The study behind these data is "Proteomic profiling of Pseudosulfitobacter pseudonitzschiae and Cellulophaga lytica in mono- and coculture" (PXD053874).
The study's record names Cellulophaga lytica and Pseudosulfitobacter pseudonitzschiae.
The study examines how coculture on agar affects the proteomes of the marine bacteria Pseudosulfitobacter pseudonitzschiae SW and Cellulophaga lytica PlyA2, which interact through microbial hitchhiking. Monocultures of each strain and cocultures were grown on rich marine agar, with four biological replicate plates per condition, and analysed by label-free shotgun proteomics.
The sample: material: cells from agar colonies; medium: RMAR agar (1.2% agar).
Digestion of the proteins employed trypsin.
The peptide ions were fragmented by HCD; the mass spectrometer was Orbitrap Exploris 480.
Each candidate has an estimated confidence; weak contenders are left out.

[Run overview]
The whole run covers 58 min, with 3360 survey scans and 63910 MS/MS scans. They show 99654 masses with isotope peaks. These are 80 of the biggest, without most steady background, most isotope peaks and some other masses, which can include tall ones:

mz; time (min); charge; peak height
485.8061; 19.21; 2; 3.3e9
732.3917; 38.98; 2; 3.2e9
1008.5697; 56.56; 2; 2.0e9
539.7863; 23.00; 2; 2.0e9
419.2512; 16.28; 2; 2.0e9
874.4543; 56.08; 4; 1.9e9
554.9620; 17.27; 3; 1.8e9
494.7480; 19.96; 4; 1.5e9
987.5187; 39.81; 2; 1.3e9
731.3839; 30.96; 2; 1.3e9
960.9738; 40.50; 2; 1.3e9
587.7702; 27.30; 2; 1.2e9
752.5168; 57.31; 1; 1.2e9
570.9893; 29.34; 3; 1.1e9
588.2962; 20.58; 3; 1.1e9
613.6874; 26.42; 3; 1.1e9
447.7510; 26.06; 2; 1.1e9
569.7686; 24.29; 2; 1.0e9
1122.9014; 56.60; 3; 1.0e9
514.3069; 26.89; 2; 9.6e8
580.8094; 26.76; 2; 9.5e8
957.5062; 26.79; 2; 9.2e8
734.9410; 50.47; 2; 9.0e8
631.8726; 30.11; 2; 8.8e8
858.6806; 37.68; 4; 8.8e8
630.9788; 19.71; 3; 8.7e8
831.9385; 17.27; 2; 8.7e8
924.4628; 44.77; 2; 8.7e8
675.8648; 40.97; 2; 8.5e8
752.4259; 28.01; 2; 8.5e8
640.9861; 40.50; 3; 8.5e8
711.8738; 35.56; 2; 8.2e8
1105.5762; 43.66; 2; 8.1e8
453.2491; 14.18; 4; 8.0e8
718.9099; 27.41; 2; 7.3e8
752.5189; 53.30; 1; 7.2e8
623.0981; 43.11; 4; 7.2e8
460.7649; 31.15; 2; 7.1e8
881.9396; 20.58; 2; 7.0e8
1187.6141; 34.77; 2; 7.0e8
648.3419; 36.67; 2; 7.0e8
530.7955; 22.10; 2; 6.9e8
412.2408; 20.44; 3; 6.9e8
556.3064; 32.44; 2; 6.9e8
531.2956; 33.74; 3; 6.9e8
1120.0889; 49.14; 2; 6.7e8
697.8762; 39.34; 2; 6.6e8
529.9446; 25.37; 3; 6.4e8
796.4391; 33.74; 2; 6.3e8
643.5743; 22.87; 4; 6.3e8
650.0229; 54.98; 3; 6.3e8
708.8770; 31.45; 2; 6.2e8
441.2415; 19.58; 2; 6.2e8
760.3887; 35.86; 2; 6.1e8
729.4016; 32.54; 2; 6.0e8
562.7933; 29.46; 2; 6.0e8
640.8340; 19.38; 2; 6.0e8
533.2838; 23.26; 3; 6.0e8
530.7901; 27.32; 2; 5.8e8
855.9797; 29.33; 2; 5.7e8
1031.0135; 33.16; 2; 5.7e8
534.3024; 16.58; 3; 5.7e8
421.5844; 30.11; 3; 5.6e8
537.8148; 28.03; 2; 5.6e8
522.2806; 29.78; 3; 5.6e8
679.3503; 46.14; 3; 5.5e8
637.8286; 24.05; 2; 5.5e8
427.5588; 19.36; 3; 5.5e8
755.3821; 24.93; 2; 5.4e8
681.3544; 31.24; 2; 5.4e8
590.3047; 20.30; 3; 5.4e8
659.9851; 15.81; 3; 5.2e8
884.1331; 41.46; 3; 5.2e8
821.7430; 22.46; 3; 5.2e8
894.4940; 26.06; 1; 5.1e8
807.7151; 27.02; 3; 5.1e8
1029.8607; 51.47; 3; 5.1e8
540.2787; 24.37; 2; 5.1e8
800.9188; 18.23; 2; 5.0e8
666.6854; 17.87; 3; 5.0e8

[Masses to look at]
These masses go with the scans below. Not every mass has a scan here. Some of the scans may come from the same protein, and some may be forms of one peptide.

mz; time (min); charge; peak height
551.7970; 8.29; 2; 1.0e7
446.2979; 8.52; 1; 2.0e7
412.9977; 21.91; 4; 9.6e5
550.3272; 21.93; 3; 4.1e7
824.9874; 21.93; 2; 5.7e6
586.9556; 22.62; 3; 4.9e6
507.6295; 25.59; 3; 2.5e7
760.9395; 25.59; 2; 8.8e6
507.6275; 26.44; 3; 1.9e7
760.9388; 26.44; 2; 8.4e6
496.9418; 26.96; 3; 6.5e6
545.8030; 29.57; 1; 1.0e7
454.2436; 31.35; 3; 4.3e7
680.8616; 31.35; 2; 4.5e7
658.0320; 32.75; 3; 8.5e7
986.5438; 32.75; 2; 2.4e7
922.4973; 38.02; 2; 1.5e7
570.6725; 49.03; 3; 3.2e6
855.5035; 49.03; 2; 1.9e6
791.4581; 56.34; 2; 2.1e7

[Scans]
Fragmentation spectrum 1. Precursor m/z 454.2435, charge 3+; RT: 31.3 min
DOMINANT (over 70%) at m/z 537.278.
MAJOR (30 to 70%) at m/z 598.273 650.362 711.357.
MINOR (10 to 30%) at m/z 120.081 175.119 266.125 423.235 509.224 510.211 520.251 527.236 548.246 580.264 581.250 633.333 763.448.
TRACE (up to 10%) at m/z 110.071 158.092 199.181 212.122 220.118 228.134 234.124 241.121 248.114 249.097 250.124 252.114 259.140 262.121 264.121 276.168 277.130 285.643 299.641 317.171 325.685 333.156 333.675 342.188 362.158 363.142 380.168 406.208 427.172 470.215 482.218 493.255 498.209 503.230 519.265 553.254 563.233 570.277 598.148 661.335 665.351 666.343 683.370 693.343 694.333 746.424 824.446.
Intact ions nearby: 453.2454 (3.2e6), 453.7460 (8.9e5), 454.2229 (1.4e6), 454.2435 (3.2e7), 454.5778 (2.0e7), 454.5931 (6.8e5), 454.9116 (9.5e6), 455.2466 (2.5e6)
Interpreted peaks:
y1 +R: 175.119
y2 +T: 276.168
y3 +F: 423.235
y3++: 212.122
y4 +N: 537.278
y5 +L: 650.362
y5++: 325.685
y6 +I: 763.448
b2 +QH: 266.125
b3 +N: 380.168
b4 +F: 527.236
b4++: 264.121
b5 +A: 598.273
b5++: 299.641
b6 +I: 711.357
b7 +L: 824.446
y1-NH3: 158.092
y2-NH3: 259.140
y3-NH3: 406.208
y4-H2O: 519.265
y4-NH3: 520.251
y5-NH3: 633.333
y5-NH3++: 317.171
y6-NH3: 746.424
b2-H2O: 248.114
b2-NH3: 249.097
b3-H2O: 362.158
b3-NH3: 363.142
b4-H2O: 509.224
b4-NH3: 510.211
b5-H2O: 580.264
b5-NH3: 581.250
b6-H2O: 693.343
b6-NH3: 694.333
a5: 570.277
internal-LN: 228.134
internal-NF-CO: 234.124
internal-NF: 262.121
internal-NFA: 333.156
internal-HNFA: 470.215
immonium H: 110.071
immonium F: 120.081
Assignment: QHNFAILNFTR
Probability correct: 99%
Could also be: -
Source protein: Phosphoenolpyruvate carboxykinase (ATP) (pckA, F0RDJ9)

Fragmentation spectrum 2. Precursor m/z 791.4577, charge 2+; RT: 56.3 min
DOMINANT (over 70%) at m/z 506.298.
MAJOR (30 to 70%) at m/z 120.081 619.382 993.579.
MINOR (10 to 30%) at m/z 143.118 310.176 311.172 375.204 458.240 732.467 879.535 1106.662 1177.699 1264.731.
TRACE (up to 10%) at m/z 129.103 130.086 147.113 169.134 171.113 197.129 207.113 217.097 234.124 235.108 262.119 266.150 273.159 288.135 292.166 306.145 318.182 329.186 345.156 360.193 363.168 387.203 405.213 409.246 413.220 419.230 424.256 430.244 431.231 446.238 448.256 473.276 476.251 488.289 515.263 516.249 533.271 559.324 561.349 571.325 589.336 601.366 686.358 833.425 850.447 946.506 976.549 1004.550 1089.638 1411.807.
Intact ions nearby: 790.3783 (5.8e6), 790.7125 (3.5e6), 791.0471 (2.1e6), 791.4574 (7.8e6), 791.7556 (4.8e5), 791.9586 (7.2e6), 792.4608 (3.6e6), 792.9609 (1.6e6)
Interpreted peaks:
y1 +K: 147.113
y2 +Y: 310.176
y3 +V: 409.246
y4 +P: 506.298
y5 +L: 619.382
y6 +I: 732.467
y7 +F: 879.535
y8 +N: 993.579
y9 +L: 1106.662
y10 +A: 1177.699
y11 +S: 1264.731
y12 +F: 1411.807
b2 +GI: 171.113
b3 +F: 318.182
b4 +S: 405.213
b5 +A: 476.251
b6 +L: 589.336
b8 +NF: 850.447
y1-H2O: 129.103
y1-NH3: 130.086
y2-H2O: 292.166
y4-H2O: 488.289
y8-NH3: 976.549
y9-NH3: 1089.638
b4-H2O: 387.203
b5-H2O: 458.240
b6-H2O: 571.325
b7-NH3: 686.358
b8-NH3: 833.425
b9-NH3: 946.506
a2: 143.118
a5: 448.256
internal-PV-CO: 169.134
internal-PV: 197.129
internal-FS-CO: 207.113
internal-FS-H2O: 217.097
internal-NF-CO: 234.124
internal-FS: 235.108
internal-NF: 262.119
internal-FSA-H2O: 288.135
internal-FSA: 306.145
internal-PVY: 360.193
internal-LNF: 375.204
internal-IFSA: 419.230
internal-ALNF: 446.238
internal-LPVY: 473.276
immonium F: 120.081
Assignment: GIFSALNFILPVYK
Probability correct: 99%
Could also be: -
Source protein: Phosphoenolpyruvate carboxykinase (ATP) (pckA, F0RDJ9)

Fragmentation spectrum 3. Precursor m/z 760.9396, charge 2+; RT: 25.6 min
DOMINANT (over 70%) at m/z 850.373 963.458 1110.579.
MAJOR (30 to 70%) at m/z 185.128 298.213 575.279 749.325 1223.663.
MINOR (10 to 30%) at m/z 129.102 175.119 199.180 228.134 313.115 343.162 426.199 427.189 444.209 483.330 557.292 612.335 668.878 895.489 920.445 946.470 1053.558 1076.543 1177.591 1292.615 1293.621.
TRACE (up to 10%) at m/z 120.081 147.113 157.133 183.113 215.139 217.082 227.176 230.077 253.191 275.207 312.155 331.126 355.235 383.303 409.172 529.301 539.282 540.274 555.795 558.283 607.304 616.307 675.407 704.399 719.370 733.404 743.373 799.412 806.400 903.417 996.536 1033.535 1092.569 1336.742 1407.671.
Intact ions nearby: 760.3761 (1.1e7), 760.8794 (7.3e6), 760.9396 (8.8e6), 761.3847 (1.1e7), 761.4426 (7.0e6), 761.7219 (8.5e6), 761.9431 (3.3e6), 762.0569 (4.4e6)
Interpreted peaks:
y1 +K: 147.113
y2 +K: 275.207
y6: 675.407
y8 +GY: 895.489
y9 +T: 996.536
y10 +G: 1053.558
y11 +G: 1110.579
y11++: 555.795
y12 +I: 1223.663
y12++: 612.335
y13 +L: 1336.742
y13++: 668.878
y14++ +A: 704.399
b2 +IA: 185.128
b3 +L: 298.213
y1-H2O: 129.102
y11-H2O: 1092.569
a2: 157.133
internal-IGG: 228.134
internal-ALIG: 355.235
Assignment: IALIGGTGYTGEIKK
Probability correct: 99%
Could also be: -
Source protein: Phosphoenolpyruvate carboxykinase (ATP) (pckA, F0RDJ9)
Probably co-isolated: LANHLSYFTTTINSADSNGKK, 3+, precursor 761.39. Ions: y7 719.370, b7 799.412, y8 806.400, y9 920.445, y10 1033.535

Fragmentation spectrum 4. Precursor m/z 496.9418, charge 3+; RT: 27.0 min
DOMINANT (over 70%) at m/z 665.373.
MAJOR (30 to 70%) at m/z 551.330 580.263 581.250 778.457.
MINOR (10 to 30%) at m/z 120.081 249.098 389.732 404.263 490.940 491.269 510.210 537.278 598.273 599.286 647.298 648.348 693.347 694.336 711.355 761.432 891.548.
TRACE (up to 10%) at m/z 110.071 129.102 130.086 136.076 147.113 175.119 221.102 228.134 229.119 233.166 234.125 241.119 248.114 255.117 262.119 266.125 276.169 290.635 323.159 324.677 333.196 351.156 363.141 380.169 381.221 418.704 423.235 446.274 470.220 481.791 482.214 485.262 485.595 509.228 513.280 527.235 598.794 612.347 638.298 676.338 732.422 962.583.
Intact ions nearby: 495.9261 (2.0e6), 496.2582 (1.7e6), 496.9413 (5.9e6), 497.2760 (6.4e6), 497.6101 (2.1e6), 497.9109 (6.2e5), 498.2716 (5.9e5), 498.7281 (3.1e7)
Compared with scan 1, the neutral mass is about 128.09 Da heavier. The peaks in common include that scan's b2, b3, b4, b5 and b6. Shifted by that mass, divided by the ion's charge: that scan's y2 to 404.263 (y3 here), y3 to 551.330 (y4 here), y3++ to 276.169 (y4++ here), y4 to 665.373 (y5 here), y5 to 778.457 (y6 here).
Interpreted peaks:
y1 +K: 147.113
y3 +TR: 404.263
y4 +F: 551.330
y4++: 276.169
y5 +N: 665.373
y5++: 333.196
y6 +L: 778.457
y6++: 389.732
y7 +I: 891.548
y7++: 446.274
y8 +A: 962.583
y8++: 481.791
y10++ +NF: 612.347
b2 +QH: 266.125
b3 +N: 380.169
b4 +F: 527.235
b5 +A: 598.273
b6 +I: 711.355
y1-H2O: 129.102
y1-NH3: 130.086
y5-NH3: 648.348
y5-NH3++: 324.677
y6-NH3: 761.432
y6-NH3++: 381.221
b2-H2O: 248.114
b2-NH3: 249.098
b3-NH3: 363.141
b4-H2O: 509.228
b4-NH3: 510.210
b4-H2O++: 255.117
b5-H2O: 580.263
b5-NH3: 581.250
b5-H2O++: 290.635
b6-H2O: 693.347
b6-NH3: 694.336
precursor-H2O+++: 490.940
precursor-NH3+++: 491.269
internal-LN: 228.134
internal-NF-CO: 234.125
internal-NF: 262.119
immonium H: 110.071
immonium F: 120.081
Assignment: QHNFAILNFTRK
Probability correct: 99%
Could also be: -
Source protein: Phosphoenolpyruvate carboxykinase (ATP) (pckA, F0RDJ9)

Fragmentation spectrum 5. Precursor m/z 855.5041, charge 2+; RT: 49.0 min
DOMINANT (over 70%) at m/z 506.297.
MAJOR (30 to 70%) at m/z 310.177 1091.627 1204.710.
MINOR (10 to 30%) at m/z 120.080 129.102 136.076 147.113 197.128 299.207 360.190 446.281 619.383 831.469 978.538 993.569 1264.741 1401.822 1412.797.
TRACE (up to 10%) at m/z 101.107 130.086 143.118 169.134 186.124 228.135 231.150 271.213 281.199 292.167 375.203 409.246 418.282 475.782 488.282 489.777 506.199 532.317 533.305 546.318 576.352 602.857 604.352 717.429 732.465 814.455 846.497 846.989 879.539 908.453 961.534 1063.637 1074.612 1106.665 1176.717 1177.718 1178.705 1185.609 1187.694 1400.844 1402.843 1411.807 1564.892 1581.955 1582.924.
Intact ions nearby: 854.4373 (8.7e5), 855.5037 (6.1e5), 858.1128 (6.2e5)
Relative to scan 2, this peptide measures about 128.09 Da heavier. Recurring here: scan 2's y5, y6, y7, y8, y9, y10, y11 and y12. Moved by the same mass: that scan's b2 to 299.207 (b3 here), b3 to 446.281 (b4 here), b4 to 533.305 (b5 here), b5 to 604.352 (b6 here), b6 to 717.429 (b7 here).
Interpreted peaks:
y1 +K: 147.113
y2 +Y: 310.177
y3 +V: 409.246
y4 +P: 506.297
y5 +L: 619.383
y6 +I: 732.465
y7 +F: 879.539
y8 +N: 993.569
y9 +L: 1106.665
y10 +A: 1177.718
y11 +S: 1264.741
y12 +F: 1411.807
b2 +KG: 186.124
b3 +I: 299.207
b4 +F: 446.281
b5 +S: 533.305
b6 +A: 604.352
b7 +L: 717.429
b8 +N: 831.469
b9 +F: 978.538
b9++: 489.777
b10 +I: 1091.627
b10++: 546.318
b11 +L: 1204.710
b11++: 602.857
b13 +PV: 1400.844
y1-H2O: 129.102
y1-NH3: 130.086
y2-H2O: 292.167
y14-NH3: 1564.892
b3-H2O: 281.199
b8-NH3: 814.455
b10-NH3: 1074.612
b11-NH3: 1187.694
a1: 101.107
a3: 271.213
a4: 418.282
a6: 576.352
a10: 1063.637
a11: 1176.717
precursor-H2O++: 846.497
precursor-NH3++: 846.989
internal-PV-CO: 169.134
internal-PV: 197.128
internal-LN: 228.135
internal-PVY: 360.190
internal-LNF: 375.203
immonium F: 120.080
immonium Y: 136.076
Assignment: KGIFSALNFILPVYK
Probability correct: 99%
Could also be: -
Source protein: Phosphoenolpyruvate carboxykinase (ATP) (pckA, F0RDJ9)

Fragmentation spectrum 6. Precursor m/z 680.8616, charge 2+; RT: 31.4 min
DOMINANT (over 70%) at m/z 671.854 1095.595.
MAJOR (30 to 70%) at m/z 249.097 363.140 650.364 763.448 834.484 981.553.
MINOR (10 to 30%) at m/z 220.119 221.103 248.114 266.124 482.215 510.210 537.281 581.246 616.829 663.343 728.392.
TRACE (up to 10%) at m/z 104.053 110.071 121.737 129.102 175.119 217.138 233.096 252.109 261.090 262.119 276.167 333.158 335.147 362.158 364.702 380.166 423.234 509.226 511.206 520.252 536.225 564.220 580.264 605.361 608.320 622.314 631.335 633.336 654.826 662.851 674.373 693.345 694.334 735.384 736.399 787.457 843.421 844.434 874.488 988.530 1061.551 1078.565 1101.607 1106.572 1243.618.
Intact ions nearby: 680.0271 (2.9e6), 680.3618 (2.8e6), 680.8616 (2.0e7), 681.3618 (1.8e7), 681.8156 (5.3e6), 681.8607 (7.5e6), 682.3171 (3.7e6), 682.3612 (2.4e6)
Same neutral mass as scan 1, in a different charge state and at about the same time. Shared peaks include scan 1's b2, b3, y1, y2, y3, y4, y5 and y6.
Interpreted peaks:
y1 +R: 175.119
y2 +T: 276.167
y3 +F: 423.234
y4 +N: 537.281
y5 +L: 650.364
y6 +I: 763.448
y7 +A: 834.484
y8 +F: 981.553
y9 +N: 1095.595
y10++ +H: 616.829
b2 +QH: 266.124
b3 +N: 380.166
y4-NH3: 520.252
y5-NH3: 633.336
y9-NH3: 1078.565
y10-NH3++: 608.320
b2-H2O: 248.114
b2-NH3: 249.097
b3-H2O: 362.158
b3-NH3: 363.140
b4-H2O: 509.226
b4-NH3: 510.210
b5-H2O: 580.264
b5-NH3: 581.246
b6-H2O: 693.345
b6-NH3: 694.334
precursor-H2O++: 671.854
internal-HN: 252.109
internal-NF: 262.119
internal-NFA: 333.158
immonium H: 110.071
Assignment: QHNFAILNFTR
Probability correct: 99%
Could also be: -
Source protein: Phosphoenolpyruvate carboxykinase (ATP) (pckA, F0RDJ9)
Probably co-isolated: MELNSIGLEVEK, 2+, precursor 681.35. Ions: b2 261.090, y6 674.373, y7 787.457, y8 874.488, y9 988.530

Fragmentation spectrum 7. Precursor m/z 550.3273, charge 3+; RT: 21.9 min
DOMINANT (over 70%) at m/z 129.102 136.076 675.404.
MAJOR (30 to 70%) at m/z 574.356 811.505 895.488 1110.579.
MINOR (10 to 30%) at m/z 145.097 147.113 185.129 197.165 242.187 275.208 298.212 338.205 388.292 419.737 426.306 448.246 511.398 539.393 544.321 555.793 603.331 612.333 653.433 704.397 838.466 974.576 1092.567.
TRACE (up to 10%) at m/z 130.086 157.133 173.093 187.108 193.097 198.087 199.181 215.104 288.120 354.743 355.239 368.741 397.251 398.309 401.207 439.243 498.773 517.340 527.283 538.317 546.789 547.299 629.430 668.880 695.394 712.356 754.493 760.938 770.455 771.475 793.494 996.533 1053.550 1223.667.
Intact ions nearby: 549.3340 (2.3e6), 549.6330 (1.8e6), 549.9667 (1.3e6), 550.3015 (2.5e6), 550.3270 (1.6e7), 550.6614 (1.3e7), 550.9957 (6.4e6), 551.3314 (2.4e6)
Against scan 3, this peptide measures about 128.10 Da heavier. Shared peaks include that scan's y9, y10, y11, y11++, y12, y12++, y13++ and y14++. Shifted by that mass: scan 3's b3 to 426.306 (b4 here).
Interpreted peaks:
y1 +K: 147.113
y2 +K: 275.208
y3 +I: 388.292
y4 +E: 517.340
y5 +G: 574.356
y6 +T: 675.404
y6++: 338.205
y7 +Y: 838.466
y7++: 419.737
y8 +G: 895.488
y8++: 448.246
y9 +T: 996.533
y9++: 498.773
y10 +G: 1053.550
y10++: 527.283
y11 +G: 1110.579
y11++: 555.793
y12 +I: 1223.667
y12++: 612.333
y13++ +L: 668.880
y14++ +A: 704.397
y15++ +I: 760.938
b2 +KI: 242.187
b4 +AL: 426.306
b5 +I: 539.393
b7 +GG: 653.433
b9 +TG: 811.505
b10 +Y: 974.576
b11++ +T: 538.317
y1-H2O: 129.102
y1-NH3: 130.086
y8-H2O++: 439.243
y11-H2O: 1092.567
y11-H2O++: 546.789
y12-H2O++: 603.331
y14-H2O++: 695.394
b8-H2O++: 368.741
b9-H2O: 793.494
b9-H2O++: 397.251
a4: 398.309
a5: 511.398
precursor-H2O+++: 544.321
internal-IA-CO: 157.133
internal-IA: 185.129
internal-TGE: 288.120
internal-IAL: 298.212
immonium Y: 136.076
Assignment: KIALIGGTGYTGEIKK
Probability correct: 99%
Could also be: -
Source protein: Phosphoenolpyruvate carboxykinase (ATP) (pckA, F0RDJ9)

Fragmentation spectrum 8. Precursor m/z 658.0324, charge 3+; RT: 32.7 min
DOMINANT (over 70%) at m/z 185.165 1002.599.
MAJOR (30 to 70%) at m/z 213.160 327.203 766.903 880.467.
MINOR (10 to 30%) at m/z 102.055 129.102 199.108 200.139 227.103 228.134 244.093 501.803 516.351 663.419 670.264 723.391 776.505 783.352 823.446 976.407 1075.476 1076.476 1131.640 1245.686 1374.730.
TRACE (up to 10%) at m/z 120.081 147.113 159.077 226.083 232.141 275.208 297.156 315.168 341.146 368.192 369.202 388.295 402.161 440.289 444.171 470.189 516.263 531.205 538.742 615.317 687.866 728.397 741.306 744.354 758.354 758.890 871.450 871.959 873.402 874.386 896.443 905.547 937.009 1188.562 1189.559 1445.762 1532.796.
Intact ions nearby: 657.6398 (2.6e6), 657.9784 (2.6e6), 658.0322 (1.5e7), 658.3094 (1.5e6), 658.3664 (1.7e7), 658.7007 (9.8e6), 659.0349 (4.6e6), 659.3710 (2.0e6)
Interpreted peaks:
y1 +K: 147.113
y2 +K: 275.208
y3 +I: 388.295
y5 +GA: 516.351
y6 +F: 663.419
y7 +I: 776.505
y8 +E: 905.547
y9 +P: 1002.599
y9++: 501.803
y10 +E: 1131.640
y11 +N: 1245.686
y12 +E: 1374.730
y12++: 687.866
y13 +A: 1445.762
y13++: 723.391
y14 +S: 1532.796
y14++: 766.903
y15++ +L: 823.446
y16++ +N: 880.467
y17++ +I: 937.009
b2 +VI: 213.160
b3 +N: 327.203
b4 +L: 440.289
y1-H2O: 129.102
y16-NH3++: 871.959
a2: 185.165
internal-SA: 159.077
internal-EP-CO: 199.108
internal-IN-CO: 200.139
internal-EN-H2O: 226.083
internal-EP: 227.103
internal-IN: 228.134
internal-EN: 244.093
internal-NLS-H2O: 297.156
internal-NLS: 315.168
internal-NEP: 341.146
internal-SAEN: 402.161
internal-AENE: 444.171
internal-ENEP: 470.189
internal-PEIFGA: 615.317
immonium E: 102.055
immonium F: 120.081
Assignment: VINLSAENEPEIFGAIKK
Probability correct: 99%
Could also be: -
Source protein: Phosphoenolpyruvate carboxykinase (ATP) (pckA, F0RDJ9)

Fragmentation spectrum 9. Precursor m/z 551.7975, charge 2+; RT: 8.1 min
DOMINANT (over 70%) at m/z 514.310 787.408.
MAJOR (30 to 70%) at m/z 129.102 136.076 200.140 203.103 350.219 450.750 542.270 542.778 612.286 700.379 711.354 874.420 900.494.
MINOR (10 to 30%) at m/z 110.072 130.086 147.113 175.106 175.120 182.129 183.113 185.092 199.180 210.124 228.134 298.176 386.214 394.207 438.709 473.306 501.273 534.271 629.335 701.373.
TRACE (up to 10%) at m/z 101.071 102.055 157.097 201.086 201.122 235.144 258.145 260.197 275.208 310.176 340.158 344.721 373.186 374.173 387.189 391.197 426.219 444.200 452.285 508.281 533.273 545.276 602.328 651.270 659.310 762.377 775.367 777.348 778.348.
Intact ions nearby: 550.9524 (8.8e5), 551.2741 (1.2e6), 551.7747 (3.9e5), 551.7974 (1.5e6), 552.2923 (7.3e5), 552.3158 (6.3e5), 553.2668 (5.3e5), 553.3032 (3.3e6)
Interpreted peaks:
y1 +K: 147.113
y4 +PNR: 514.310
y5 +D: 629.335
y6 +A: 700.379
y7 +S: 787.408
y7++: 394.207
y8 +L: 900.494
y8++: 450.750
y9++ +T: 501.273
b2 +TT: 203.103
y1-H2O: 129.102
y1-NH3: 130.086
b2-H2O: 185.092
b3-H2O: 298.176
a2: 175.106
internal-LS-H2O: 183.113
internal-LS: 201.122
internal-LSAD: 387.189
Assignment: TTLSADPNRK
Probability correct: 99%
Could also be: -
Source protein: Phosphoenolpyruvate carboxykinase (ATP) (pckA, F0RDJ9)
Probably co-isolated: QVYVGENHR, 2+, precursor 551.28. Ions: y1 175.120, b2 228.134, b3 391.197, y3 426.219, y5 612.286, y6 711.354, y7 874.420

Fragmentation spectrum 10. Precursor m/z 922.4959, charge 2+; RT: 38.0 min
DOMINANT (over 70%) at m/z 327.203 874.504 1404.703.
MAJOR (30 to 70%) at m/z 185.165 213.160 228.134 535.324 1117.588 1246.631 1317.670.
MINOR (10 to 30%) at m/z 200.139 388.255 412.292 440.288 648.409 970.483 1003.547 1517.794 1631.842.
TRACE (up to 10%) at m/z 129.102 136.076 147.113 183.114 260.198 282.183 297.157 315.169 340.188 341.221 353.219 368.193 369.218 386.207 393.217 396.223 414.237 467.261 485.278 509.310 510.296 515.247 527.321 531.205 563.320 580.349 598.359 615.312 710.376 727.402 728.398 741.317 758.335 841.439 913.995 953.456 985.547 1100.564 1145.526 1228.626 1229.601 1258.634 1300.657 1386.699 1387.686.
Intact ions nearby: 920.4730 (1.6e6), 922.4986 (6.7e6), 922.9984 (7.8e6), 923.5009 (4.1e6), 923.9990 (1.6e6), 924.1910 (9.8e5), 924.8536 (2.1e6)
Against scan 8, the neutral mass is about 128.10 Da lighter. The peaks in common include scan 8's b2, b3, b4 and y1. Shifted by that mass: scan 8's y3 to 260.198 (y2 here), y5 to 388.255 (y4 here), y6 to 535.324 (y5 here), y7 to 648.409 (y6 here), y9 to 874.504 (y8 here).
Interpreted peaks:
y1 +K: 147.113
y2 +I: 260.198
y4 +GA: 388.255
y5 +F: 535.324
y6 +I: 648.409
y8 +PE: 874.504
y9 +E: 1003.547
y10 +N: 1117.588
y11 +E: 1246.631
y12 +A: 1317.670
y13 +S: 1404.703
y14 +L: 1517.794
y15 +N: 1631.842
b2 +VI: 213.160
b3 +N: 327.203
b4 +L: 440.288
b5 +S: 527.321
b6 +A: 598.359
b7 +E: 727.402
b8 +N: 841.439
b9 +E: 970.483
y1-H2O: 129.102
y9-H2O: 985.547
y10-NH3: 1100.564
y11-H2O: 1228.626
y11-NH3: 1229.601
y11-NH3++: 615.312
y12-NH3: 1300.657
y13-H2O: 1386.699
y13-NH3: 1387.686
b5-H2O: 509.310
b5-NH3: 510.296
b6-H2O: 580.349
b7-NH3: 710.376
b9-NH3: 953.456
a2: 185.165
a4: 412.292
internal-IN-CO: 200.139
internal-IN: 228.134
internal-NLS-H2O: 297.157
internal-NLS: 315.169
internal-PEI: 340.188
internal-INL: 341.221
Assignment: VINLSAENEPEIFGAIK
Probability correct: 99%
Could also be: -
Source protein: Phosphoenolpyruvate carboxykinase (ATP) (pckA, F0RDJ9)

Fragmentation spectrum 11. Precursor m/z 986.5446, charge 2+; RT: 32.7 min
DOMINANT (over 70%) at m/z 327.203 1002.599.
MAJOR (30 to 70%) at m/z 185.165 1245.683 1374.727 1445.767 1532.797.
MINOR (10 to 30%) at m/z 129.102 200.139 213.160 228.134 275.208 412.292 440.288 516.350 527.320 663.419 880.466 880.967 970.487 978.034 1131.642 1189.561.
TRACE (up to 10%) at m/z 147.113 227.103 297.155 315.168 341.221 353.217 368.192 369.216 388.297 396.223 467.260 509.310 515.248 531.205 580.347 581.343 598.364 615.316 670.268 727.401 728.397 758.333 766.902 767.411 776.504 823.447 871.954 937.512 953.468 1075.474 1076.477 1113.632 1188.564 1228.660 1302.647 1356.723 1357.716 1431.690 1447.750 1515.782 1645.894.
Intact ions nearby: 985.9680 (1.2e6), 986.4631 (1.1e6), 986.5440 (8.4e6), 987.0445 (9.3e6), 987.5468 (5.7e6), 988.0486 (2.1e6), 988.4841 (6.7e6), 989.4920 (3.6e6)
Same neutral mass as scan 8, in a different charge state and at about the same time. Shared peaks include scan 8's y10, y11, y12, y13, y14, y14++, y15++ and y16++.
Interpreted peaks:
y1 +K: 147.113
y2 +K: 275.208
y3 +I: 388.297
y5 +GA: 516.350
y6 +F: 663.419
y7 +I: 776.504
y9 +PE: 1002.599
y10 +E: 1131.642
y11 +N: 1245.683
y12 +E: 1374.727
y13 +A: 1445.767
y14 +S: 1532.797
y14++: 766.902
y15 +L: 1645.894
y15++: 823.447
y16++ +N: 880.466
b2 +VI: 213.160
b3 +N: 327.203
b4 +L: 440.288
b5 +S: 527.320
b7 +AE: 727.401
b9 +NE: 970.487
y1-H2O: 129.102
y10-H2O: 1113.632
y11-NH3: 1228.660
y12-H2O: 1356.723
y14-NH3: 1515.782
y16-NH3++: 871.954
b5-H2O: 509.310
b6-H2O: 580.347
a2: 185.165
a4: 412.292
precursor-NH3++: 978.034
internal-IN-CO: 200.139
internal-EP: 227.103
internal-IN: 228.134
internal-NLS-H2O: 297.155
internal-NLS: 315.168
internal-INL: 341.221
internal-PEIFGA: 615.316
y14++ isotope: 767.411
y16++ isotope: 880.967
y12-H2O isotope: 1357.716
Assignment: VINLSAENEPEIFGAIKK
Probability correct: 99%
Could also be: -
Source protein: Phosphoenolpyruvate carboxykinase (ATP) (pckA, F0RDJ9)

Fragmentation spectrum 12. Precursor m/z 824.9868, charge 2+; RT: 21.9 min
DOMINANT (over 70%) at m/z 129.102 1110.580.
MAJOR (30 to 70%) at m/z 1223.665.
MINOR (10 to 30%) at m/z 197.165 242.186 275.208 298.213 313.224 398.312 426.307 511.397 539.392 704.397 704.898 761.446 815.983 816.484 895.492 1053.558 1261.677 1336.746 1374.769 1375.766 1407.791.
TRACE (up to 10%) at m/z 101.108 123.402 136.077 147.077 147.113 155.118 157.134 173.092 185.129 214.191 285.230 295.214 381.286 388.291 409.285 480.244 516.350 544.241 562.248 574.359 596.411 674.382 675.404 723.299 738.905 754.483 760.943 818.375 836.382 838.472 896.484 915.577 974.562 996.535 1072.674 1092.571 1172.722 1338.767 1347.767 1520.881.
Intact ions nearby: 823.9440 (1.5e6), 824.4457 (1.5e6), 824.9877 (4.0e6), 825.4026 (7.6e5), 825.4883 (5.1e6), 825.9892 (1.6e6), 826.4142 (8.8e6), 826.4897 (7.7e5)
The same neutral mass as scan 7, at another charge and at about the same time. Shared peaks include scan 7's y7, y8, y9, y10, y11, y12, y14++ and y15++.
Interpreted peaks:
y1 +K: 147.113
y2 +K: 275.208
y3 +I: 388.291
y5 +GE: 574.359
y6 +T: 675.404
y7 +Y: 838.472
y8 +G: 895.492
y9 +T: 996.535
y10 +G: 1053.558
y11 +G: 1110.580
y12 +I: 1223.665
y13 +L: 1336.746
y14 +A: 1407.791
y14++: 704.397
y15 +I: 1520.881
y15++: 760.943
b2 +KI: 242.186
b3 +A: 313.224
b4 +L: 426.307
b5 +I: 539.392
b6 +G: 596.411
b8 +GT: 754.483
b10 +GY: 974.562
b13 +TGE: 1261.677
b14 +I: 1374.769
y1-H2O: 129.102
y11-H2O: 1092.571
b3-H2O: 295.214
b4-NH3: 409.285
a1: 101.108
a2: 214.191
a3: 285.230
a4: 398.312
a5: 511.397
precursor-H2O++: 815.983
internal-IA-CO: 157.134
internal-IA: 185.129
internal-IAL: 298.213
immonium Y: 136.077
y14++ isotope: 704.898
y15++ isotope: 761.446
precursor-H2O++ isotope: 816.484
b14 isotope: 1375.766
Assignment: KIALIGGTGYTGEIKK
Probability correct: 99%
Could also be: -
Source protein: Phosphoenolpyruvate carboxykinase (ATP) (pckA, F0RDJ9)

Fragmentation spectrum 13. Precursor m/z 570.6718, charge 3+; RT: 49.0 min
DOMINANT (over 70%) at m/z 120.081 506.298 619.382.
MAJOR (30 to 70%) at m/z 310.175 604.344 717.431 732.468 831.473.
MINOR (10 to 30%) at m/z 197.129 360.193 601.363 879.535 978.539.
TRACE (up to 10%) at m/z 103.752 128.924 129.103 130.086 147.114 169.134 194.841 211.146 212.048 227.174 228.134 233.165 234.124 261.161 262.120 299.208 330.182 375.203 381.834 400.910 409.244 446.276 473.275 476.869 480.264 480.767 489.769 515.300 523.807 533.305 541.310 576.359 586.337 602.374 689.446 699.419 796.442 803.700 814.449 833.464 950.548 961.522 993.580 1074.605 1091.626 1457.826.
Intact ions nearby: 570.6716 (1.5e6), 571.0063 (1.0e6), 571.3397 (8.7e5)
Same neutral mass as scan 5, in a different charge state and at about the same time. Recurring here: scan 5's y1, y2, y3, y4, y5, y6, y7 and y8.
Interpreted peaks:
y1 +K: 147.114
y2 +Y: 310.175
y3 +V: 409.244
y4 +P: 506.298
y5 +L: 619.382
y6 +I: 732.468
y7 +F: 879.535
y8 +N: 993.580
b3 +KGI: 299.208
b4 +F: 446.276
b5 +S: 533.305
b6 +A: 604.344
b7 +L: 717.431
b8 +N: 831.473
b9 +F: 978.539
b9++: 489.769
b10 +I: 1091.626
y1-H2O: 129.103
y1-NH3: 130.086
b5-H2O: 515.300
b6-H2O: 586.337
b7-H2O: 699.419
b8-NH3: 814.449
b9-NH3: 961.522
b9-H2O++: 480.767
b10-NH3: 1074.605
a9: 950.548
internal-PV-CO: 169.134
internal-PV: 197.129
internal-LP: 211.146
internal-IL: 227.174
internal-LN: 228.134
internal-IF-CO: 233.165
internal-NF-CO: 234.124
internal-IF: 261.161
internal-NF: 262.120
internal-PVY: 360.193
internal-LNF: 375.203
internal-LPVY: 473.275
immonium F: 120.081
Assignment: KGIFSALNFILPVYK
Probability correct: 99%
Could also be: -
Source protein: Phosphoenolpyruvate carboxykinase (ATP) (pckA, F0RDJ9)

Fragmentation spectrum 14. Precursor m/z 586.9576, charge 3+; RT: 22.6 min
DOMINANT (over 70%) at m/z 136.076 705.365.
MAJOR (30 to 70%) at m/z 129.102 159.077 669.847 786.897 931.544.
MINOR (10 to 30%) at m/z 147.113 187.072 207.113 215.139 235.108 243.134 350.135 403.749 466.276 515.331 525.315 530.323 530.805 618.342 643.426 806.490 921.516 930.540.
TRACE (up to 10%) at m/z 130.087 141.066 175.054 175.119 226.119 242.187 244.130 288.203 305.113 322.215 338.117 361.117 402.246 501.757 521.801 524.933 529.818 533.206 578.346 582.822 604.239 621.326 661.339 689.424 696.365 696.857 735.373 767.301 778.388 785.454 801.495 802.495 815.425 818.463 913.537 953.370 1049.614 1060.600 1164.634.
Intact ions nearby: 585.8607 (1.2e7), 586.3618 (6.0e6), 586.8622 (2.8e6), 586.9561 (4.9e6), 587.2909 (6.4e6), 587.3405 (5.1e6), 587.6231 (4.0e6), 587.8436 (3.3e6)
Interpreted peaks:
y1 +R: 175.119
y2 +I: 288.203
y3 +N: 402.246
y4 +L: 515.331
y5 +K: 643.426
y5++: 322.215
y6 +Y: 806.490
y6++: 403.749
y7 +D: 921.516
y8 +K: 1049.614
y8++: 525.315
y9 +D: 1164.634
y9++: 582.822
y10++ +A: 618.342
y11++ +C: 669.847
y12++ +A: 705.365
y13++ +Y: 786.897
y13+++: 524.933
b2 +DA: 187.072
b3 +Y: 350.135
b9: 953.370
y11-NH3++: 661.339
y12-H2O++: 696.365
y12-NH3++: 696.857
y13-NH3++: 778.388
a2: 159.077
internal-AC: 175.054
internal-AY-CO: 207.113
internal-AY: 235.108
internal-KL: 242.187
internal-DK: 244.130
internal-YAC: 338.117
internal-ACAD: 361.117
immonium Y: 136.076
Assignment: DAYACADKDYKLNIR
Probability correct: 90%
Could also be: -
Source protein: Phosphoenolpyruvate carboxykinase (ATP) (pckA, F0RDJ9)

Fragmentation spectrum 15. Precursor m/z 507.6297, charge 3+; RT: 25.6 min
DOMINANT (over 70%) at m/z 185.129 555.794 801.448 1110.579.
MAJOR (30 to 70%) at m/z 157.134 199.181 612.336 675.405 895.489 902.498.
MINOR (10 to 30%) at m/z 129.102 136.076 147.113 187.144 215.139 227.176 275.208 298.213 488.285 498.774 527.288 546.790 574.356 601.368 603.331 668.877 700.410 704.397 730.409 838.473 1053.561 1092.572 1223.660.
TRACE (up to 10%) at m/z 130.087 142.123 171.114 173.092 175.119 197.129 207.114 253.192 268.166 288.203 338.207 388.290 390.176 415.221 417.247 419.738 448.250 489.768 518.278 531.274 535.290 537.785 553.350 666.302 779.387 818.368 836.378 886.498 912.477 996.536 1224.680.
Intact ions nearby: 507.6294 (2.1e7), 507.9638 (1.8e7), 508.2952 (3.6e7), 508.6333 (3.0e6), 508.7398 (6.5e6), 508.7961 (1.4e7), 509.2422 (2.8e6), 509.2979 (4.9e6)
The same neutral mass as scan 3, at another charge and at about the same time. Recurring here: scan 3's y9, y10, y11, y11++, y12, y12++, y13++ and y14++.
Interpreted peaks:
y1 +K: 147.113
y2 +K: 275.208
y3 +I: 388.290
y5 +GE: 574.356
y6 +T: 675.405
y6++: 338.207
y7 +Y: 838.473
y7++: 419.738
y8 +G: 895.489
y8++: 448.250
y9 +T: 996.536
y9++: 498.774
y10 +G: 1053.561
y10++: 527.288
y11 +G: 1110.579
y11++: 555.794
y12 +I: 1223.660
y12++: 612.336
y13++ +L: 668.877
y14++ +A: 704.397
b2 +IA: 185.129
b3 +L: 298.213
y1-H2O: 129.102
y1-NH3: 130.087
y9-H2O++: 489.768
y10-H2O++: 518.278
y11-H2O: 1092.572
y11-H2O++: 546.790
y12-H2O++: 603.331
a2: 157.134
internal-IG: 171.114
internal-LI-CO: 199.181
internal-LI: 227.176
immonium Y: 136.076
Assignment: IALIGGTGYTGEIKK
Probability correct: 99%
Could also be: -
Source protein: Phosphoenolpyruvate carboxykinase (ATP) (pckA, F0RDJ9)
Probably co-isolated: ITAELAEIR, 2+, precursor 508.29. Ions: y1 175.119, b2 215.139, y2 288.203, b4 415.221, y3 417.247, y4 488.285, y5 601.368, y6 730.409, y7 801.448, y8 902.498

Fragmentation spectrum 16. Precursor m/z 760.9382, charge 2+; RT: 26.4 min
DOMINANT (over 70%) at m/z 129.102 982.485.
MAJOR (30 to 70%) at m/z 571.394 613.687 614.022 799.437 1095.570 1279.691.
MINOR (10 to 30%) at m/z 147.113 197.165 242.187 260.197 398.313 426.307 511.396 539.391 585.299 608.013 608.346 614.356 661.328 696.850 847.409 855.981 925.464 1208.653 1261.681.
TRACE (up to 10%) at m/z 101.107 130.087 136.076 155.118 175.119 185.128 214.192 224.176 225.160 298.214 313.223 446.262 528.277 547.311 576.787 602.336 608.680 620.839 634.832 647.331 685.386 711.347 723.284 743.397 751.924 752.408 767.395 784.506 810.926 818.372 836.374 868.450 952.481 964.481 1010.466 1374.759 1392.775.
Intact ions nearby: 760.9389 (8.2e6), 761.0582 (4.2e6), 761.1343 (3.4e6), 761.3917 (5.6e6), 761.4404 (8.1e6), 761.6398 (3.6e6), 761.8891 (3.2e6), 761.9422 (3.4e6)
Compared with scan 12, this peptide measures about 128.10 Da lighter. Recurring here: scan 12's b2, b3, b4, b5, b13, b14 and y1. Moved by the same mass: that scan's y3 to 260.197 (y2 here), y5 to 446.262 (y4 here), y6 to 547.311 (y5 here), y8 to 767.395 (y7 here), y9 to 868.450 (y8 here).
Interpreted peaks:
y1 +K: 147.113
y2 +I: 260.197
y4 +GE: 446.262
y5 +T: 547.311
y7 +GY: 767.395
y8 +T: 868.450
y9 +G: 925.464
y10 +G: 982.485
y11 +I: 1095.570
y12 +L: 1208.653
y13 +A: 1279.691
y14 +I: 1392.775
b2 +KI: 242.187
b3 +A: 313.223
b4 +L: 426.307
b5 +I: 539.391
b13: 1261.681
b14 +I: 1374.759
y1-H2O: 129.102
y1-NH3: 130.087
y10-H2O: 964.481
b2-H2O: 224.176
b2-NH3: 225.160
a1: 101.107
a2: 214.192
a4: 398.313
a5: 511.396
internal-IA: 185.128
internal-IAL: 298.214
immonium Y: 136.076
Assignment: KIALIGGTGYTGEIK
Probability correct: 99%
Could also be: -
Source protein: Phosphoenolpyruvate carboxykinase (ATP) (pckA, F0RDJ9)

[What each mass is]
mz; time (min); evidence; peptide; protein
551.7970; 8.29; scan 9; TTLSADPNRK; pckA
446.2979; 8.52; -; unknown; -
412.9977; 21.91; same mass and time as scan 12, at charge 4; KIALIGGTGYTGEIKK; pckA
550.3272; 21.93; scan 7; KIALIGGTGYTGEIKK; pckA
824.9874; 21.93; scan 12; KIALIGGTGYTGEIKK; pckA
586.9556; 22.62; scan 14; DAYACADKDYKLNIR; pckA
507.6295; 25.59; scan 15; IALIGGTGYTGEIKK; pckA
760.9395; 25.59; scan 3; IALIGGTGYTGEIKK; pckA
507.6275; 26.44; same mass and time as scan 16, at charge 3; KIALIGGTGYTGEIK; pckA
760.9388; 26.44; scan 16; KIALIGGTGYTGEIK; pckA
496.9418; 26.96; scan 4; QHNFAILNFTRK; pckA
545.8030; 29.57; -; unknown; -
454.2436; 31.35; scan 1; QHNFAILNFTR; pckA
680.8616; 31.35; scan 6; QHNFAILNFTR; pckA
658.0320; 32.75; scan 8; VINLSAENEPEIFGAIKK; pckA
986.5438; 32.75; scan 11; VINLSAENEPEIFGAIKK; pckA
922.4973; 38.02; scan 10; VINLSAENEPEIFGAIK; pckA
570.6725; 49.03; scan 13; KGIFSALNFILPVYK; pckA
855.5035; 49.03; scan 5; KGIFSALNFILPVYK; pckA
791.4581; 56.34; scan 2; GIFSALNFILPVYK; pckA

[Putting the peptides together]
- Scans 1, 2, 3, 4, 5, 6, 7, 8, 9, 10, 11, 12, 13, 14, 15 and 16: 11 peptides of Phosphoenolpyruvate carboxykinase (ATP) (pckA, F0RDJ9). These scans cover residues 111-125, 175-215, 244-253 and 279-296 of its 538 residues.